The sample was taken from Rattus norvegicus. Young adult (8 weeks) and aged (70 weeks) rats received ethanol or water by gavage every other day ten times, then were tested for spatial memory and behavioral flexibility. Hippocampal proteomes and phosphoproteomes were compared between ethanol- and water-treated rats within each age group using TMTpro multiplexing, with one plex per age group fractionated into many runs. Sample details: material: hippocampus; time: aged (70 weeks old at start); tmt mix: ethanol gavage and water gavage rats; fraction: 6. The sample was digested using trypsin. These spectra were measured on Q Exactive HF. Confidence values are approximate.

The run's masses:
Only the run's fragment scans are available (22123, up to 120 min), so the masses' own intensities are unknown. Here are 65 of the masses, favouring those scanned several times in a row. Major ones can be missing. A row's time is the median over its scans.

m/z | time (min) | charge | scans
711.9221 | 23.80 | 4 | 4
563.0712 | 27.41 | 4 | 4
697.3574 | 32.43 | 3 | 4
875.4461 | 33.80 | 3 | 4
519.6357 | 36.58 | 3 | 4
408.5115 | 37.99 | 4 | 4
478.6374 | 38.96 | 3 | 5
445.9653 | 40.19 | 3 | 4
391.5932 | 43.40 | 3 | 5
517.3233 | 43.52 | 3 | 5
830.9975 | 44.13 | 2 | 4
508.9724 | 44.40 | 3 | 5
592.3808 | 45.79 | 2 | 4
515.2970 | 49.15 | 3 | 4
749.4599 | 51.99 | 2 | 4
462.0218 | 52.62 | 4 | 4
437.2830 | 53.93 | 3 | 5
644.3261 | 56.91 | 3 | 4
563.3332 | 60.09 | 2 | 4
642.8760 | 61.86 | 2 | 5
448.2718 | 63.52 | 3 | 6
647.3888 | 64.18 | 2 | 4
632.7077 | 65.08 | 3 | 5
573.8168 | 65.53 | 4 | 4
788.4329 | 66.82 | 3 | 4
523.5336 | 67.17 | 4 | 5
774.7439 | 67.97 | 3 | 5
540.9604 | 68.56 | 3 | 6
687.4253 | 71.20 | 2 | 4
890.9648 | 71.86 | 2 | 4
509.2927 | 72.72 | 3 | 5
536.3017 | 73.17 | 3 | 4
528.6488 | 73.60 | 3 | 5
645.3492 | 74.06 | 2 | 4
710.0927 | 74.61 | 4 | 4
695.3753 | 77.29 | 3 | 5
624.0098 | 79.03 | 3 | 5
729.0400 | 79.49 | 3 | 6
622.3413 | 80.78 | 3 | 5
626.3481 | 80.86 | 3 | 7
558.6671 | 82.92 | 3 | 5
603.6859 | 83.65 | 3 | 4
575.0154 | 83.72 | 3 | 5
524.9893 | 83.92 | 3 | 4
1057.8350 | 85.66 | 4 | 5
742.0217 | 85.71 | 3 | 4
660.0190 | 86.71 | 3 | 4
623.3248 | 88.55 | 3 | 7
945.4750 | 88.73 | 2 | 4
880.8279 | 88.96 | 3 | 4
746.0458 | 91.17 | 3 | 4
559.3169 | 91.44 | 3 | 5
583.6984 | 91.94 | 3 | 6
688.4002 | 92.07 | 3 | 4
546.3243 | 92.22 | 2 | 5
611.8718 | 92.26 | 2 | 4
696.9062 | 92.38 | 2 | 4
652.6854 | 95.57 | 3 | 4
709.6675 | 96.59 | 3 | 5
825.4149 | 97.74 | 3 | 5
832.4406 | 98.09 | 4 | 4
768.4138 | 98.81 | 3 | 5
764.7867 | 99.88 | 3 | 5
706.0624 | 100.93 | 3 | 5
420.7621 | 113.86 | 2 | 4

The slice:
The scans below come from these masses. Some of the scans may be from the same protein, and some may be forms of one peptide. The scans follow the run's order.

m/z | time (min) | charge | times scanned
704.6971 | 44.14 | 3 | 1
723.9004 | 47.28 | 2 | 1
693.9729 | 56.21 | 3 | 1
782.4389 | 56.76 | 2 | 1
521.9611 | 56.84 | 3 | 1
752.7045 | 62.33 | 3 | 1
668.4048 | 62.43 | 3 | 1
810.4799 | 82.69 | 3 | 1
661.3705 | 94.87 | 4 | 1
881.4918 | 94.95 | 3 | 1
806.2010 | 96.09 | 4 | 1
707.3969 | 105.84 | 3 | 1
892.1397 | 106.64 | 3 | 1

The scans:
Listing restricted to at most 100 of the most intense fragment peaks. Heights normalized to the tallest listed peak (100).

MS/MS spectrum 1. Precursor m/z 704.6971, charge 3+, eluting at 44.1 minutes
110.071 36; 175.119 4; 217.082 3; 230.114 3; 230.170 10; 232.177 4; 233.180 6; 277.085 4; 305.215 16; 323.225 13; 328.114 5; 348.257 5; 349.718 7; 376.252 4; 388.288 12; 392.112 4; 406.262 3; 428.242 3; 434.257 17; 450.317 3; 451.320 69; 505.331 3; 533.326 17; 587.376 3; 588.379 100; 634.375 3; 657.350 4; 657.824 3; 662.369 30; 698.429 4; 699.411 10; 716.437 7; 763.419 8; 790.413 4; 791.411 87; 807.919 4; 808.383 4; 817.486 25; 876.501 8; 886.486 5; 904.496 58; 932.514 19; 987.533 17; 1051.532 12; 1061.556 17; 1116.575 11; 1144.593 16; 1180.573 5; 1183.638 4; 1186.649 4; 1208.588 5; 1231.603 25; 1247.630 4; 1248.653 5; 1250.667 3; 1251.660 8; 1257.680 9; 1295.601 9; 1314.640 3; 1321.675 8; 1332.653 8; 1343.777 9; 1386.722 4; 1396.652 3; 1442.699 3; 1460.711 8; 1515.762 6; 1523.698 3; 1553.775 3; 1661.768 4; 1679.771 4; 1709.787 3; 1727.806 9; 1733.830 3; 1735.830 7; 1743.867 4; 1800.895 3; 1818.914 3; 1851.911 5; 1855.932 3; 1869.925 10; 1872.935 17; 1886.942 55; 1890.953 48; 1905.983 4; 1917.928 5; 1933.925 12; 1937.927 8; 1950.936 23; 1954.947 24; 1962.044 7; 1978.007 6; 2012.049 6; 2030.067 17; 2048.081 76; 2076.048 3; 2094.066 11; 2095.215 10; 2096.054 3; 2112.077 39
Fragment matches: [(110.07, "Imm-H"), (217.08, "int DT"), (230.11, "int TQ"), (277.09, "int M(ox)E"), (305.22, "intact tag"), (392.11, "int M(ox)ED"), (406.26, "a1"), (434.26, "b1"), (451.32, "y1"), (505.33, "a2"), (533.33, "b2"), (588.38, "y2"), (634.38, "a3"), (662.37, "b3"), (698.43, "y3-H2O"), (699.41, "y3-NH3"), (716.44, "y3"), (763.42, "a4"), (791.41, "b4"), (817.49, "y4"), (876.50, "a5"), (886.49, "b5-H2O"), (904.50, "b5"), (932.51, "y5"), (987.53, "b6-CH4SO"), (1051.53, "b6"), (1061.56, "y6"), (1116.58, "b7-CH4SO"), (1144.59, "y7-CH4SO"), (1180.57, "b7"), (1208.59, "y7"), (1231.60, "b8-CH4SO"), (1257.68, "y8-CH4SO"), (1295.60, "b8"), (1321.68, "y8"), (1332.65, "b9-CH4SO"), (1386.72, "y9-CH4SO"), (1396.65, "b9"), (1460.71, "b10-CH4SO"), (1515.76, "y10-CH4SO"), (1661.77, "b11"), (2112.08, "precursor")]
Top hit: (tmtpro)-EVEELM(ox)EDTQHK(tmtpro)
P(correct): 99%
Protein: Dickkopf WNT signaling pathway inhibitor 3 (Dkk3, A0ABK0L6Y5)

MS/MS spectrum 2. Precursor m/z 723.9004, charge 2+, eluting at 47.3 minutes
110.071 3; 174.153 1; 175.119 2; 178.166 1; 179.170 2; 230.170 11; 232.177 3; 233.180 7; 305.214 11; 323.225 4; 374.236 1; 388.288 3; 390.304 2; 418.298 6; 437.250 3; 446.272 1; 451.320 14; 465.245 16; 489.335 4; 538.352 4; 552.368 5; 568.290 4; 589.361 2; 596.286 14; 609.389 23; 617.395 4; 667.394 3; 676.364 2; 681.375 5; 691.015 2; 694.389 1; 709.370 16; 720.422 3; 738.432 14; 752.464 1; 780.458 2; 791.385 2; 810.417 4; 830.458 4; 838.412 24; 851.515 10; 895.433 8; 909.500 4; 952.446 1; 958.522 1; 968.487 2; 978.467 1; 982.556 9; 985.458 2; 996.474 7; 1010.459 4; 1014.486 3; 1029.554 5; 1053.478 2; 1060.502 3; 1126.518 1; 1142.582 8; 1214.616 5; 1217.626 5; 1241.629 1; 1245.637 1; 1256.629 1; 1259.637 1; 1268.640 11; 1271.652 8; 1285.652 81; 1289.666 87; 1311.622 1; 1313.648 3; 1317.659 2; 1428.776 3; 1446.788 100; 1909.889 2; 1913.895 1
Fragment matches: [(305.21, "intact tag"), (437.25, "a1"), (451.32, "y1"), (465.25, "b1"), (552.37, "y2"), (568.29, "a2"), (596.29, "b2"), (609.39, "y3"), (681.38, "a3"), (709.37, "b3"), (720.42, "y4-H2O"), (738.43, "y4"), (810.42, "a4"), (838.41, "b4"), (851.52, "y5"), (895.43, "b5"), (968.49, "a6"), (978.47, "b6-H2O"), (982.56, "y6"), (996.47, "b6"), (1446.79, "precursor")]
Top hit: (tmtpro)-C(cam)MLEGTK(tmtpro)
P(correct): 99%
Protein: SPARC-like protein 1 (Sparcl1, P24054)
Probably co-isolated: (tmtpro)-LAQYESK(tmtpro) (2+), giving b2 489.34, y2 538.35, b3 617.40, y3 667.39, b4 780.46, y4 830.46, b5 909.50, y5 958.52, y6 1029.55

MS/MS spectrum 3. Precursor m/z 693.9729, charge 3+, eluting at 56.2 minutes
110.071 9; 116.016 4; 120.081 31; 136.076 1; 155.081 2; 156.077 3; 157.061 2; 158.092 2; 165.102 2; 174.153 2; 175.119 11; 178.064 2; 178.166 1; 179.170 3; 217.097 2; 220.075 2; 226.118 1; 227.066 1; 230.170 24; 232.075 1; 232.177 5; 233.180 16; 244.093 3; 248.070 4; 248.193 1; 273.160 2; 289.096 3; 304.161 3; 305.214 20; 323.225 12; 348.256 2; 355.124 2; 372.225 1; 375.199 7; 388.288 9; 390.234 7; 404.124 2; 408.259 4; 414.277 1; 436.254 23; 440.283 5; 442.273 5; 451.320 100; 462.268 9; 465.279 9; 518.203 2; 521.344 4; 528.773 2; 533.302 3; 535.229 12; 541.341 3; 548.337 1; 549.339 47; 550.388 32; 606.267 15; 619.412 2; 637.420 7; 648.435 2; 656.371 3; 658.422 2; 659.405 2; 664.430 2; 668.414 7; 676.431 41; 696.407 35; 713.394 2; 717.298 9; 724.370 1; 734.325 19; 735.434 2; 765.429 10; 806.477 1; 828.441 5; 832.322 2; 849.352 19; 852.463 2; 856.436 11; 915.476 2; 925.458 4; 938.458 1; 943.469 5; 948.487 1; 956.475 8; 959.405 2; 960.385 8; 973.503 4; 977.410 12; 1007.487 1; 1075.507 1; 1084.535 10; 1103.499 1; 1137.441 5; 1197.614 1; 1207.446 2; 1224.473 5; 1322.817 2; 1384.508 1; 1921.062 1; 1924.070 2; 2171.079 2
Fragment matches: [(120.08, "Imm-F"), (158.09, "y1-NH3"), (175.12, "y1"), (220.08, "int C(cam)S-CO"), (232.08, "int AC(cam)"), (244.09, "int QD"), (248.07, "int C(cam)S"), (289.10, "int C(cam)Q"), (304.16, "y2"), (305.21, "intact tag"), (375.20, "y3"), (404.12, "int C(cam)QD"), (408.26, "a1"), (436.25, "b1"), (518.20, "y4-NH3"), (521.34, "a2"), (535.23, "y4"), (549.34, "b2"), (606.27, "y5"), (668.41, "a3"), (696.41, "b3"), (717.30, "y6-NH3"), (734.33, "y6"), (828.44, "a4"), (832.32, "y7-NH3"), (849.35, "y7"), (856.44, "b4"), (915.48, "a5"), (925.46, "b5-H2O"), (943.47, "b5"), (959.41, "y8-H2O"), (960.39, "y8-NH3"), (977.41, "y8"), (1075.51, "a6"), (1103.50, "b6"), (1137.44, "y9"), (1207.45, "y10-NH3"), (1224.47, "y10"), (1384.51, "y11")]
Top hit: (tmtpro)-MLFC(cam)SC(cam)QDQAC(cam)AER
P(correct): 99%
Protein: GDNF family receptor alpha-2 (Gfra2, O35977)

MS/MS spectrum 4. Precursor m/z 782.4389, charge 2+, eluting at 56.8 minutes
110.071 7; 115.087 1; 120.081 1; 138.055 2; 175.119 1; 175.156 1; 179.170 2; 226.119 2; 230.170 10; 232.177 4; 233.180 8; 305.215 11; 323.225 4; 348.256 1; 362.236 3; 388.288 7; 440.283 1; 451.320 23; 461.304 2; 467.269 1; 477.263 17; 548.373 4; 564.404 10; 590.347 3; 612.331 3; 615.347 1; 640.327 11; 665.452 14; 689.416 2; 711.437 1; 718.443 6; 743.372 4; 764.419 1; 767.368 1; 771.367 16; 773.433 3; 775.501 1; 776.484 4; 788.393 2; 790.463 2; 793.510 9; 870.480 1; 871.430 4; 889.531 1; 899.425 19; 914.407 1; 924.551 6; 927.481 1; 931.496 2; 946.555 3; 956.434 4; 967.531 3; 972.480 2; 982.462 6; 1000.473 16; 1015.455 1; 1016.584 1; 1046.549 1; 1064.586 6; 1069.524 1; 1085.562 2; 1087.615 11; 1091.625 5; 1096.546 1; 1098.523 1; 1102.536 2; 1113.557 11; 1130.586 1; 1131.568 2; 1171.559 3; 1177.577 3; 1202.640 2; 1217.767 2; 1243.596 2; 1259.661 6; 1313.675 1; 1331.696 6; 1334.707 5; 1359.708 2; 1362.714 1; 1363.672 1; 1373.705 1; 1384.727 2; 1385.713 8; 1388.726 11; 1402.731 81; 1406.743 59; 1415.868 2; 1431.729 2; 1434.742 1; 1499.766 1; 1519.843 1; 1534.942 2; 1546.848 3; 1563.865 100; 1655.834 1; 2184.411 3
Fragment matches: [(305.22, "intact tag"), (362.24, "b1"), (451.32, "y1"), (477.26, "b2"), (564.40, "y2"), (612.33, "a3"), (640.33, "b3"), (665.45, "y3"), (743.37, "a4"), (771.37, "b4"), (773.43, "precursor-H2O++"), (775.50, "y4-H2O"), (776.48, "y4-NH3"), (793.51, "y4"), (871.43, "a5"), (899.43, "b5"), (924.55, "y5"), (972.48, "a6"), (982.46, "b6-H2O"), (1000.47, "b6"), (1085.56, "a7"), (1087.62, "y6"), (1113.56, "b7"), (1202.64, "y7"), (1563.87, "precursor")]
Top hit: (tmtpro)-GDYMQTLK(tmtpro)
P(correct): 99%
Protein: Protein tweety homolog (Ttyh2, D4A4P8)

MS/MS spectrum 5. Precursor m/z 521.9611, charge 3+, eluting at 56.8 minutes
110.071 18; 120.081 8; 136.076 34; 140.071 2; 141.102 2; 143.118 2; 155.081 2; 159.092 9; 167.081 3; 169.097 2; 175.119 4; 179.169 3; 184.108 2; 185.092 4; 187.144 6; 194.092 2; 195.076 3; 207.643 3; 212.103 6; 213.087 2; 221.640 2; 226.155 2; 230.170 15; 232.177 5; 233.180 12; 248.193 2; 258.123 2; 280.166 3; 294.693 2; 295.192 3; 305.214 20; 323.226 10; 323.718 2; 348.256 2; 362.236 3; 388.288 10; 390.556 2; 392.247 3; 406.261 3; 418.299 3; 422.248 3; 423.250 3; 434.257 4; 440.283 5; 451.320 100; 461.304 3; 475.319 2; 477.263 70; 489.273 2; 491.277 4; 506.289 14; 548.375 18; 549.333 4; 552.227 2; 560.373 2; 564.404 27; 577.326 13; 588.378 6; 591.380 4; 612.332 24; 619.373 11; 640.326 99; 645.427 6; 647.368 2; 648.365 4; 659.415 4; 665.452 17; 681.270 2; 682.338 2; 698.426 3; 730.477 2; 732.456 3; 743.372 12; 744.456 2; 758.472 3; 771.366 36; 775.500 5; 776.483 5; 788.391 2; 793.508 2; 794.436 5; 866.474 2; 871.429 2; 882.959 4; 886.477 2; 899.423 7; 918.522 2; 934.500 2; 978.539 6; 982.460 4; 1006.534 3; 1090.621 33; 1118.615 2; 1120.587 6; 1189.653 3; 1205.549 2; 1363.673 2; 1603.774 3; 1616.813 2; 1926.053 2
Same neutral mass as scan 4, in a different charge state and at about the same time. The peaks in common include scan 4's b2, b3, b4, b5, y1, y2, y3 and y4.
Fragment matches: [(136.08, "Imm-Y"), (305.21, "intact tag"), (362.24, "b1"), (451.32, "y1"), (477.26, "b2"), (564.40, "y2"), (612.33, "a3"), (640.33, "b3"), (665.45, "y3"), (743.37, "a4"), (771.37, "b4"), (775.50, "y4-H2O"), (776.48, "y4-NH3"), (793.51, "y4"), (871.43, "a5"), (899.42, "b5"), (982.46, "b6-H2O")]
Top hit: (tmtpro)-GDYMQTLK(tmtpro)
P(correct): 99%
Protein: Protein tweety homolog (Ttyh2, D4A4P8)

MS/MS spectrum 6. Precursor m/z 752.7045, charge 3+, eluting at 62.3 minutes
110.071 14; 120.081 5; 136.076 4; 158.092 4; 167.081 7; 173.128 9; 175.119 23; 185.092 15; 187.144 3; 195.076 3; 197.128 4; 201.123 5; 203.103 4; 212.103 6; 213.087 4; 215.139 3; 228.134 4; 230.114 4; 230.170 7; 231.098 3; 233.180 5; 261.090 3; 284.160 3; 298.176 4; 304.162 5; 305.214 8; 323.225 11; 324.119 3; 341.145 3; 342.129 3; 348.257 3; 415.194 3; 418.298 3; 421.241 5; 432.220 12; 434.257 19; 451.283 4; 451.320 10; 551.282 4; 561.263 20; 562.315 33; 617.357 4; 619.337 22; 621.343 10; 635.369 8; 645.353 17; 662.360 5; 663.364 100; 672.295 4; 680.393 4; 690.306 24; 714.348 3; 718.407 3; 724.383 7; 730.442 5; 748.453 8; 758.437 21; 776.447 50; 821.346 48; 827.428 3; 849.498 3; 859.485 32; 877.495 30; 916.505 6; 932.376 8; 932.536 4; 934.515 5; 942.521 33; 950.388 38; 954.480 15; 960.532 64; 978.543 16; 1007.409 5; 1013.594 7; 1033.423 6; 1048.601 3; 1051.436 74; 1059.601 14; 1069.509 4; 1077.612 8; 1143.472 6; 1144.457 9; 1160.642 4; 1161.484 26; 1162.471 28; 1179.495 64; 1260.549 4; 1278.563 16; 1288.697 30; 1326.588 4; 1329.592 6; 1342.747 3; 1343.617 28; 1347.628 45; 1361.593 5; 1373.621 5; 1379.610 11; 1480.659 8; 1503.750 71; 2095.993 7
Fragment matches: [(158.09, "y1-NH3"), (173.13, "int TV-CO"), (175.12, "y1"), (185.09, "int TT-H2O"), (187.14, "int TL-CO"), (197.13, "int TL-H2O"), (201.12, "int TV"), (203.10, "int TT"), (212.10, "int QT-H2O"), (213.09, "int TE-H2O"), (215.14, "int TL"), (228.13, "int VQ"), (230.11, "int QT"), (231.10, "int TE"), (261.09, "int EM"), (304.16, "y2"), (305.21, "intact tag"), (415.19, "y3-NH3"), (432.22, "y3"), (434.26, "b1"), (561.26, "y4"), (562.32, "b2"), (635.37, "a3"), (645.35, "b3-H2O"), (663.36, "b3"), (672.30, "y5-H2O"), (690.31, "y5"), (748.45, "a4"), (758.44, "b4-H2O"), (776.45, "b4"), (821.35, "y6"), (849.50, "a5"), (859.49, "b5-H2O"), (877.50, "b5"), (932.38, "y7-H2O"), (950.39, "y7"), (960.53, "b6-H2O"), (978.54, "b6"), (1033.42, "y8-H2O"), (1051.44, "y8"), (1059.60, "b7-H2O"), (1077.61, "b7"), (1161.48, "y9-H2O"), (1162.47, "y9-NH3"), (1179.50, "y9"), (1260.55, "y10-H2O"), (1278.56, "y10"), (1288.70, "b9-H2O"), (1361.59, "y11-H2O"), (1379.61, "y11"), (1480.66, "y12")]
Top hit: (tmtpro)-EQTLTTVQTEMEEQER
P(correct): 99%
Protein: Golgin B1 (Golgb1, G3V6A8)

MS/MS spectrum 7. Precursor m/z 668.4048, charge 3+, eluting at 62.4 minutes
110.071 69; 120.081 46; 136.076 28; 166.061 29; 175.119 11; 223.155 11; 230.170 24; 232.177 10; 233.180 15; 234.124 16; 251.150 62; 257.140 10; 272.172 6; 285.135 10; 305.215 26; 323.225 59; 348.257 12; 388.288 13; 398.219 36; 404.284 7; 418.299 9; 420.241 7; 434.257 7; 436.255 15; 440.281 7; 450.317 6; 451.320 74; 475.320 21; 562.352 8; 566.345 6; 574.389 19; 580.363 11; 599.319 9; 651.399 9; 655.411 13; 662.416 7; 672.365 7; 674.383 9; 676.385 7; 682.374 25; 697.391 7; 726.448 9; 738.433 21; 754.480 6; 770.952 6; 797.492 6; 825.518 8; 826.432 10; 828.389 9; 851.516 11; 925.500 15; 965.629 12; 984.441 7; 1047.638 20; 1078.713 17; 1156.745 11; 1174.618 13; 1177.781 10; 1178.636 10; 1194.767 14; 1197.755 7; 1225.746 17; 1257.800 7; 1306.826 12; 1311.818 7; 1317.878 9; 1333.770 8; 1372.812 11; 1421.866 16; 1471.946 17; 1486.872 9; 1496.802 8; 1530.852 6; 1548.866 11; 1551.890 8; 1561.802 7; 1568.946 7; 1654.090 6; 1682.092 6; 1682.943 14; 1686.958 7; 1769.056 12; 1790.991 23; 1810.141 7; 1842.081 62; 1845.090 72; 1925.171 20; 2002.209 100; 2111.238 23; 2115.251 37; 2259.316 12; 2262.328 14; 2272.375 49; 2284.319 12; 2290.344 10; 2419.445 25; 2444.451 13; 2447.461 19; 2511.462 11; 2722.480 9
Fragment matches: [(305.22, "intact tag"), (420.24, "b1"), (451.32, "y1"), (566.35, "y2"), (697.39, "y3"), (826.43, "y4"), (925.50, "y5"), (965.63, "b3"), (1078.71, "b4"), (1177.78, "b5"), (1306.83, "b6")]
Top hit: (tmtpro)-DK(tmtpro)LIVEMDK(tmtpro)
P(correct): 90%
Protein: Golgin B1 (Golgb1, G3V6A8)

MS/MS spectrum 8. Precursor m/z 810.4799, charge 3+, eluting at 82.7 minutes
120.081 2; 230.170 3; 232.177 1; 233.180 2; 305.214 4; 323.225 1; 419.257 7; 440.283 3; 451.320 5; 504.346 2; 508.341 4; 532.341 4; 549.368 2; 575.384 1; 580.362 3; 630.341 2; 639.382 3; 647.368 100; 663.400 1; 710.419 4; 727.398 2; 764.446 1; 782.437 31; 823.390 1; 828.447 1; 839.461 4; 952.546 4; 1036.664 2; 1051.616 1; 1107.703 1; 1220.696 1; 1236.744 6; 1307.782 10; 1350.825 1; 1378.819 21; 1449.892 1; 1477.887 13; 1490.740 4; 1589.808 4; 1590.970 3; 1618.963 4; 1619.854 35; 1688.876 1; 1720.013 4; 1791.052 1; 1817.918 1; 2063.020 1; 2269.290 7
Fragment matches: [(305.21, "intact tag"), (451.32, "y1"), (508.34, "y2"), (639.38, "y3"), (710.42, "y4"), (839.46, "y5"), (952.55, "y6"), (1036.66, "b4"), (1051.62, "y7"), (1107.70, "b5"), (1236.74, "b6"), (1307.78, "b7"), (1350.83, "a8"), (1378.82, "b8"), (1449.89, "a9"), (1477.89, "b9"), (1590.97, "b10"), (1720.01, "b11"), (1791.05, "b12")]
Top hit: (tmtpro)-K(tmtpro)IGEAEAAVIEAMGK(tmtpro)
P(correct): 99%
Protein: Flotillin-2 (Flot2, Q9Z2S9)

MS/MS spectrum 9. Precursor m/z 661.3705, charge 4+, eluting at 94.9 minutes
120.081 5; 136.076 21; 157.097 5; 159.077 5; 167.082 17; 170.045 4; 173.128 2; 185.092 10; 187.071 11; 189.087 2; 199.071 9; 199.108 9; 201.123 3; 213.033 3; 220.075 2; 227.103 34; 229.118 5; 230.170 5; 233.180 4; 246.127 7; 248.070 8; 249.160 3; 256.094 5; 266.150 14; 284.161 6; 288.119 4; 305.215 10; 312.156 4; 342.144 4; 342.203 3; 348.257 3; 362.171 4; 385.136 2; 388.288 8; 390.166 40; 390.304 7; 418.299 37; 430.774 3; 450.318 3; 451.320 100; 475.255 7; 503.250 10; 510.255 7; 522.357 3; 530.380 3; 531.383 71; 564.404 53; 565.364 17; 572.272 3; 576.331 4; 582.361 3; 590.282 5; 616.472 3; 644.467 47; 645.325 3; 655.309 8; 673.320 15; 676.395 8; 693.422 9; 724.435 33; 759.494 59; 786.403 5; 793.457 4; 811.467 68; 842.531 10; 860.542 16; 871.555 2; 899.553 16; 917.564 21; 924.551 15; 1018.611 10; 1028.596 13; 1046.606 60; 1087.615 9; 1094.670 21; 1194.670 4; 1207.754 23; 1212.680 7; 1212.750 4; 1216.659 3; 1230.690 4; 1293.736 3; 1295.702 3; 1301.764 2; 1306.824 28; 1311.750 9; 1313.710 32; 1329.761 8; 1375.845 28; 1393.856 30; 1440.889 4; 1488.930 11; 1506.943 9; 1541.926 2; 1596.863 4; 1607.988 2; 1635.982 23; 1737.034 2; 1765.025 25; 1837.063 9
Fragment matches: [(136.08, "Imm-Y"), (157.10, "int PS-CO"), (159.08, "int TG"), (167.08, "int PS-H2O"), (173.13, "int IS-CO"), (185.09, "int PS"), (187.07, "int GE"), (199.11, "int EP-CO"), (201.12, "int IS"), (220.08, "int SC(cam)-CO"), (227.10, "int EP"), (229.12, "int ID"), (248.07, "int SC(cam)"), (266.15, "int PSV-H2O"), (284.16, "int PSV"), (288.12, "int TGE"), (305.22, "intact tag"), (342.20, "int LID"), (390.17, "int PEY"), (390.30, "a1"), (418.30, "b1"), (451.32, "y1"), (503.25, "int PEYI"), (510.26, "int PSVPE"), (531.38, "b2"), (564.40, "y2"), (590.28, "int PEYIS"), (616.47, "a3"), (644.47, "b3"), (673.32, "int PSVPEY"), (724.44, "y3"), (759.49, "b4"), (793.46, "y4-H2O"), (811.47, "y4"), (842.53, "b5-H2O"), (860.54, "b5"), (899.55, "b6-H2O"), (917.56, "b6"), (924.55, "y5"), (1018.61, "a7"), (1028.60, "b7-H2O"), (1046.61, "b7"), (1087.62, "y6"), (1212.68, "b9-H2O"), (1216.66, "y7"), (1230.69, "b9"), (1295.70, "y8-H2O"), (1301.76, "a10"), (1311.75, "b10-H2O"), (1313.71, "y8"), (1329.76, "b10"), (1596.86, "y11")]
Top hit: (tmtpro)-ILIDTGEPSVPEYISC(cam)LK(tmtpro)
P(correct): 99%
Protein: Endoribonuclease LACTB2 (Lactb2, Q561R9)

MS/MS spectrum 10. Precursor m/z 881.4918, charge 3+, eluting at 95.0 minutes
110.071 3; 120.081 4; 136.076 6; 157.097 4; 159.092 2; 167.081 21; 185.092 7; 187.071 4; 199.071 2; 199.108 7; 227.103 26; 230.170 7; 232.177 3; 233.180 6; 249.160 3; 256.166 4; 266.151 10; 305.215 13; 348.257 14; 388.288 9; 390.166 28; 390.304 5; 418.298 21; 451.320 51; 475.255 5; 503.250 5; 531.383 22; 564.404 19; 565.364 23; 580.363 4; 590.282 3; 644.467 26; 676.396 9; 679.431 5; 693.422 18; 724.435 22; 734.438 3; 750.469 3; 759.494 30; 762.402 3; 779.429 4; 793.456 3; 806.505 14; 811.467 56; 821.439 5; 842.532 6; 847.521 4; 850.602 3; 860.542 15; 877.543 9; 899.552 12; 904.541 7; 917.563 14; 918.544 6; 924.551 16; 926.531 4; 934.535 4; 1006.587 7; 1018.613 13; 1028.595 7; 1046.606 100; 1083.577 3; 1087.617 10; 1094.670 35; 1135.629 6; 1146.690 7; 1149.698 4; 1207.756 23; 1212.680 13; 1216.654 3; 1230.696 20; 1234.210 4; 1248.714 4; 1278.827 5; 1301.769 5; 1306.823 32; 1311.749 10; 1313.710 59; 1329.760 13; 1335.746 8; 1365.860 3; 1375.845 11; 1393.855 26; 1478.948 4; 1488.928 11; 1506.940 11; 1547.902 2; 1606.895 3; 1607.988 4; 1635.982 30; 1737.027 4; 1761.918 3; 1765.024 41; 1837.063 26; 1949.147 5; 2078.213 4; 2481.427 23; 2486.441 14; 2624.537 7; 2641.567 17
Same neutral mass as scan 9, at another charge and at about the same time. Recurring here: that scan's y1, y2, y3, y4, y5, y6, y7 and y8.
Fragment matches: [(136.08, "Imm-Y"), (157.10, "int PS-CO"), (167.08, "int PS-H2O"), (185.09, "int PS"), (187.07, "int GE"), (199.11, "int EP-CO"), (227.10, "int EP"), (305.22, "intact tag"), (390.17, "int PEY"), (390.30, "a1"), (418.30, "b1"), (451.32, "y1"), (503.25, "int PEYI"), (531.38, "b2"), (564.40, "y2"), (590.28, "int PEYIS"), (644.47, "b3"), (724.44, "y3"), (759.49, "b4"), (793.46, "y4-H2O"), (811.47, "y4"), (842.53, "b5-H2O"), (860.54, "b5"), (899.55, "b6-H2O"), (917.56, "b6"), (924.55, "y5"), (1018.61, "a7"), (1028.60, "b7-H2O"), (1046.61, "b7"), (1087.62, "y6"), (1212.68, "b9-H2O"), (1216.65, "y7"), (1230.70, "b9"), (1301.77, "a10"), (1311.75, "b10-H2O"), (1313.71, "y8"), (1329.76, "b10")]
Top hit: (tmtpro)-ILIDTGEPSVPEYISC(cam)LK(tmtpro)
P(correct): 99%
Protein: Endoribonuclease LACTB2 (Lactb2, Q561R9)

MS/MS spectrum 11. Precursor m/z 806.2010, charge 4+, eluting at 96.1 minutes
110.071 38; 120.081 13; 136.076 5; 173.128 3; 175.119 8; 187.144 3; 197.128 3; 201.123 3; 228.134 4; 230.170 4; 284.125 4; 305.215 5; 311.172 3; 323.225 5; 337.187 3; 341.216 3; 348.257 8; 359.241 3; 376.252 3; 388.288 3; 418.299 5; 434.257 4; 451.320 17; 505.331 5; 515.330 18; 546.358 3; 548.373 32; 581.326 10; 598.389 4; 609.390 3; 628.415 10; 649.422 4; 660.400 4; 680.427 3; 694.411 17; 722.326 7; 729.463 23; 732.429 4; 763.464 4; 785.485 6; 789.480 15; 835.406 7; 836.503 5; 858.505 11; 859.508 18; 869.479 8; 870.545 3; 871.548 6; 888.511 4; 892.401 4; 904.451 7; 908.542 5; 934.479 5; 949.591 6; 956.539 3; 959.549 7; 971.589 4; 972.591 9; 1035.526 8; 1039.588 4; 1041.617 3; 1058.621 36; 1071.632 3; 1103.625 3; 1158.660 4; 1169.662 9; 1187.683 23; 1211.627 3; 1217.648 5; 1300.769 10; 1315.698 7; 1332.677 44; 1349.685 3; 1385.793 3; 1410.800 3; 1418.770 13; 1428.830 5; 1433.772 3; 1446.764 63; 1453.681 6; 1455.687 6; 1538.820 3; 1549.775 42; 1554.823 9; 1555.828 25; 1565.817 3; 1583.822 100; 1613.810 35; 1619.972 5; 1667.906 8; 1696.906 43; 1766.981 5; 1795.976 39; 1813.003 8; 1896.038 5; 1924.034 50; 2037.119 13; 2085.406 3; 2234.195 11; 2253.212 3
Fragment matches: [(110.07, "Imm-H"), (120.08, "Imm-F"), (175.12, "y1"), (305.22, "intact tag"), (341.22, "int LVQ"), (359.24, "y3"), (434.26, "b1"), (515.33, "y5"), (581.33, "b2"), (628.42, "y6"), (694.41, "b3"), (729.46, "y7"), (789.48, "b4-H2O"), (858.51, "y8"), (908.54, "b5"), (971.59, "y9"), (1058.62, "y10"), (1169.66, "y11-NH3"), (1217.65, "b8"), (1332.68, "b9"), (1410.80, "y13-NH3"), (2234.20, "b17-NH3")]
Top hit: (tmtpro)-EFLLTGHDDLHLVQIQSLETLGVLAR
P(correct): 99%
Protein: Importin 4 (Predicted), isoform CRA_b (Ipo4, A6KH24)

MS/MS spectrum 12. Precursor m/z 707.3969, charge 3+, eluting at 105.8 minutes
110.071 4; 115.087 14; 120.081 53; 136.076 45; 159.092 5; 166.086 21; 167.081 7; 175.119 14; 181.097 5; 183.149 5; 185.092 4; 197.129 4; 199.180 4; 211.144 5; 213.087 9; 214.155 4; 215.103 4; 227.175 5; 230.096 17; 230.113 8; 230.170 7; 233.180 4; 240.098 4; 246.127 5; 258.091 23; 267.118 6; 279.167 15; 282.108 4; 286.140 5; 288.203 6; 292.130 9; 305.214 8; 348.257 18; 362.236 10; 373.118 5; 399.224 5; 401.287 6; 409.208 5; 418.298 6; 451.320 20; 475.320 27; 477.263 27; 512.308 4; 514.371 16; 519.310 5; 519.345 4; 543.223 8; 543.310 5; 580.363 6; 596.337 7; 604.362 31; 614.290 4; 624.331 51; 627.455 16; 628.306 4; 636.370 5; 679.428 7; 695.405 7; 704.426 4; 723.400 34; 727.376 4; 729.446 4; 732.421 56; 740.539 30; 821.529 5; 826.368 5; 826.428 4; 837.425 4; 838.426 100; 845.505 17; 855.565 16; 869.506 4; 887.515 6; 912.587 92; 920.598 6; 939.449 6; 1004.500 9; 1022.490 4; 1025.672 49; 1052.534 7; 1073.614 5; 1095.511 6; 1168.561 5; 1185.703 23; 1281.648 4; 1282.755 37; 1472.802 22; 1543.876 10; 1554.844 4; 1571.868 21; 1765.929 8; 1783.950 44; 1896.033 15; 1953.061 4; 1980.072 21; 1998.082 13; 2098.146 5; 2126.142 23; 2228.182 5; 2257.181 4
Fragment matches: [(120.08, "Imm-F"), (175.12, "y1"), (185.09, "int DP-CO"), (199.18, "int LI-CO"), (213.09, "int DP"), (215.10, "int VD"), (227.18, "int LI"), (230.10, "int PC(cam)-CO"), (258.09, "int PC(cam)"), (286.14, "int LGD"), (288.20, "y2"), (305.21, "intact tag"), (362.24, "b1"), (373.12, "int DPC(cam)"), (399.22, "int LGDL"), (401.29, "y3"), (477.26, "b2"), (514.37, "y4"), (543.22, "int PC(cam)LGD"), (596.34, "a3"), (624.33, "b3"), (627.46, "y5"), (695.41, "a4"), (723.40, "b4"), (740.54, "y6"), (838.43, "b5"), (855.57, "y7"), (912.59, "y8"), (1025.67, "y9"), (1095.51, "b7"), (1185.70, "y10"), (1282.76, "y11")]
Top hit: (tmtpro)-GDFVDPC(cam)LGDLILILR
P(correct): 99%
Protein: Fatty-acid amide hydrolase 1 (Faah, P97612)

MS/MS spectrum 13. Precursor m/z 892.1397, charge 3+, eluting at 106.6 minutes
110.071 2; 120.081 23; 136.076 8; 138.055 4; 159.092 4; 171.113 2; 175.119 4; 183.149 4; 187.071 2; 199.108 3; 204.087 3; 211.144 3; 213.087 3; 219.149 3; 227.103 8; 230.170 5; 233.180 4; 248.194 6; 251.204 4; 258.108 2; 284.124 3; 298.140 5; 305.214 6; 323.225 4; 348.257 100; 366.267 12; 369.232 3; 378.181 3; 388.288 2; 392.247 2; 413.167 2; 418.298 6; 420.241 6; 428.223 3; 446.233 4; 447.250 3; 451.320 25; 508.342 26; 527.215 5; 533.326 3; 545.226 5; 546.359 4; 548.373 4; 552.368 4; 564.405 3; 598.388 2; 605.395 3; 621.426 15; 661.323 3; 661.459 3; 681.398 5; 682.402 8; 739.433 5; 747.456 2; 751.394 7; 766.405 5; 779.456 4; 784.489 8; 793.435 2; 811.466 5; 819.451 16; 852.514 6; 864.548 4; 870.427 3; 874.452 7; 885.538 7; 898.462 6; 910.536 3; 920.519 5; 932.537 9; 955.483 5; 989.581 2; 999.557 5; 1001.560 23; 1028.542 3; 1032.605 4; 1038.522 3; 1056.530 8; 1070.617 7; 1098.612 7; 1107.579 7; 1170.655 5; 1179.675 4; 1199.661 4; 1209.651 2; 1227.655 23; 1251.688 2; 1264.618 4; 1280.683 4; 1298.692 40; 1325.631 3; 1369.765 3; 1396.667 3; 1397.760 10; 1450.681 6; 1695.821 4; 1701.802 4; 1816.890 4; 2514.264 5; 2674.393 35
Fragment matches: [(120.08, "Imm-F"), (136.08, "Imm-Y"), (298.14, "int PEA"), (305.21, "intact tag"), (418.30, "b1"), (451.32, "y1"), (508.34, "y2"), (546.36, "b2"), (605.40, "a3"), (621.43, "y3"), (784.49, "y4"), (819.45, "b5"), (885.54, "y5"), (932.54, "b6"), (1001.56, "b7-H3PO4"), (1032.61, "y6"), (1098.61, "b8-H3PO4"), (1179.68, "y7"), (1227.66, "b9-H3PO4"), (1298.69, "b10-H3PO4"), (1325.63, "b9"), (1396.67, "b10"), (1397.76, "b11-H3PO4"), (2674.39, "precursor")]
Top hit: (tmtpro)-LQSGELS(ph)PEAVFFTYLGK(tmtpro)
P(correct): 98%
Protein: Fatty-acid amide hydrolase 1 (Faah, P97612)

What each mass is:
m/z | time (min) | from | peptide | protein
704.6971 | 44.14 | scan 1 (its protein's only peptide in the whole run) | (tmtpro)-EVEELM(ox)EDTQHK(tmtpro) | Dkk3 (rests on one peptide)
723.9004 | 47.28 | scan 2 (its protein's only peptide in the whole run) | (tmtpro)-C(cam)MLEGTK(tmtpro) | Sparcl1 (rests on one peptide)
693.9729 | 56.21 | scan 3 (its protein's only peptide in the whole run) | (tmtpro)-MLFC(cam)SC(cam)QDQAC(cam)AER | Gfra2 (rests on one peptide)
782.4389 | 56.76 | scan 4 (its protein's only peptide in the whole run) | (tmtpro)-GDYMQTLK(tmtpro) | Ttyh2 (rests on one peptide)
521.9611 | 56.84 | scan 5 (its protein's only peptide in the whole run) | (tmtpro)-GDYMQTLK(tmtpro) | Ttyh2 (rests on one peptide)
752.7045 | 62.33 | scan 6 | (tmtpro)-EQTLTTVQTEMEEQER | Golgb1
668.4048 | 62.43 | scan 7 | (tmtpro)-DK(tmtpro)LIVEMDK(tmtpro) | Golgb1
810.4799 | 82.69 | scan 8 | (tmtpro)-K(tmtpro)IGEAEAAVIEAMGK(tmtpro) | Flot2
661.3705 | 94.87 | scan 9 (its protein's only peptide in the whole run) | (tmtpro)-ILIDTGEPSVPEYISC(cam)LK(tmtpro) | Lactb2 (rests on one peptide)
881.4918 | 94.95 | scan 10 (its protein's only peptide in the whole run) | (tmtpro)-ILIDTGEPSVPEYISC(cam)LK(tmtpro) | Lactb2 (rests on one peptide)
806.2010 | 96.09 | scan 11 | (tmtpro)-EFLLTGHDDLHLVQIQSLETLGVLAR | Ipo4
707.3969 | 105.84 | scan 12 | (tmtpro)-GDFVDPC(cam)LGDLILILR | Faah
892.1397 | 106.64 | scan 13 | (tmtpro)-LQSGELS(ph)PEAVFFTYLGK(tmtpro) | Faah

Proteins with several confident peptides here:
- Scans 6 and 7: 2 peptides of Golgin B1 (Golgb1, G3V6A8). These scans cover residues 1397-1412 and 1527-1535 of its 3228 residues.
- Scans 12 and 13: 2 peptides of Fatty-acid amide hydrolase 1 (Faah, P97612). These scans cover residues 86-103 and 394-409 of its 579 residues.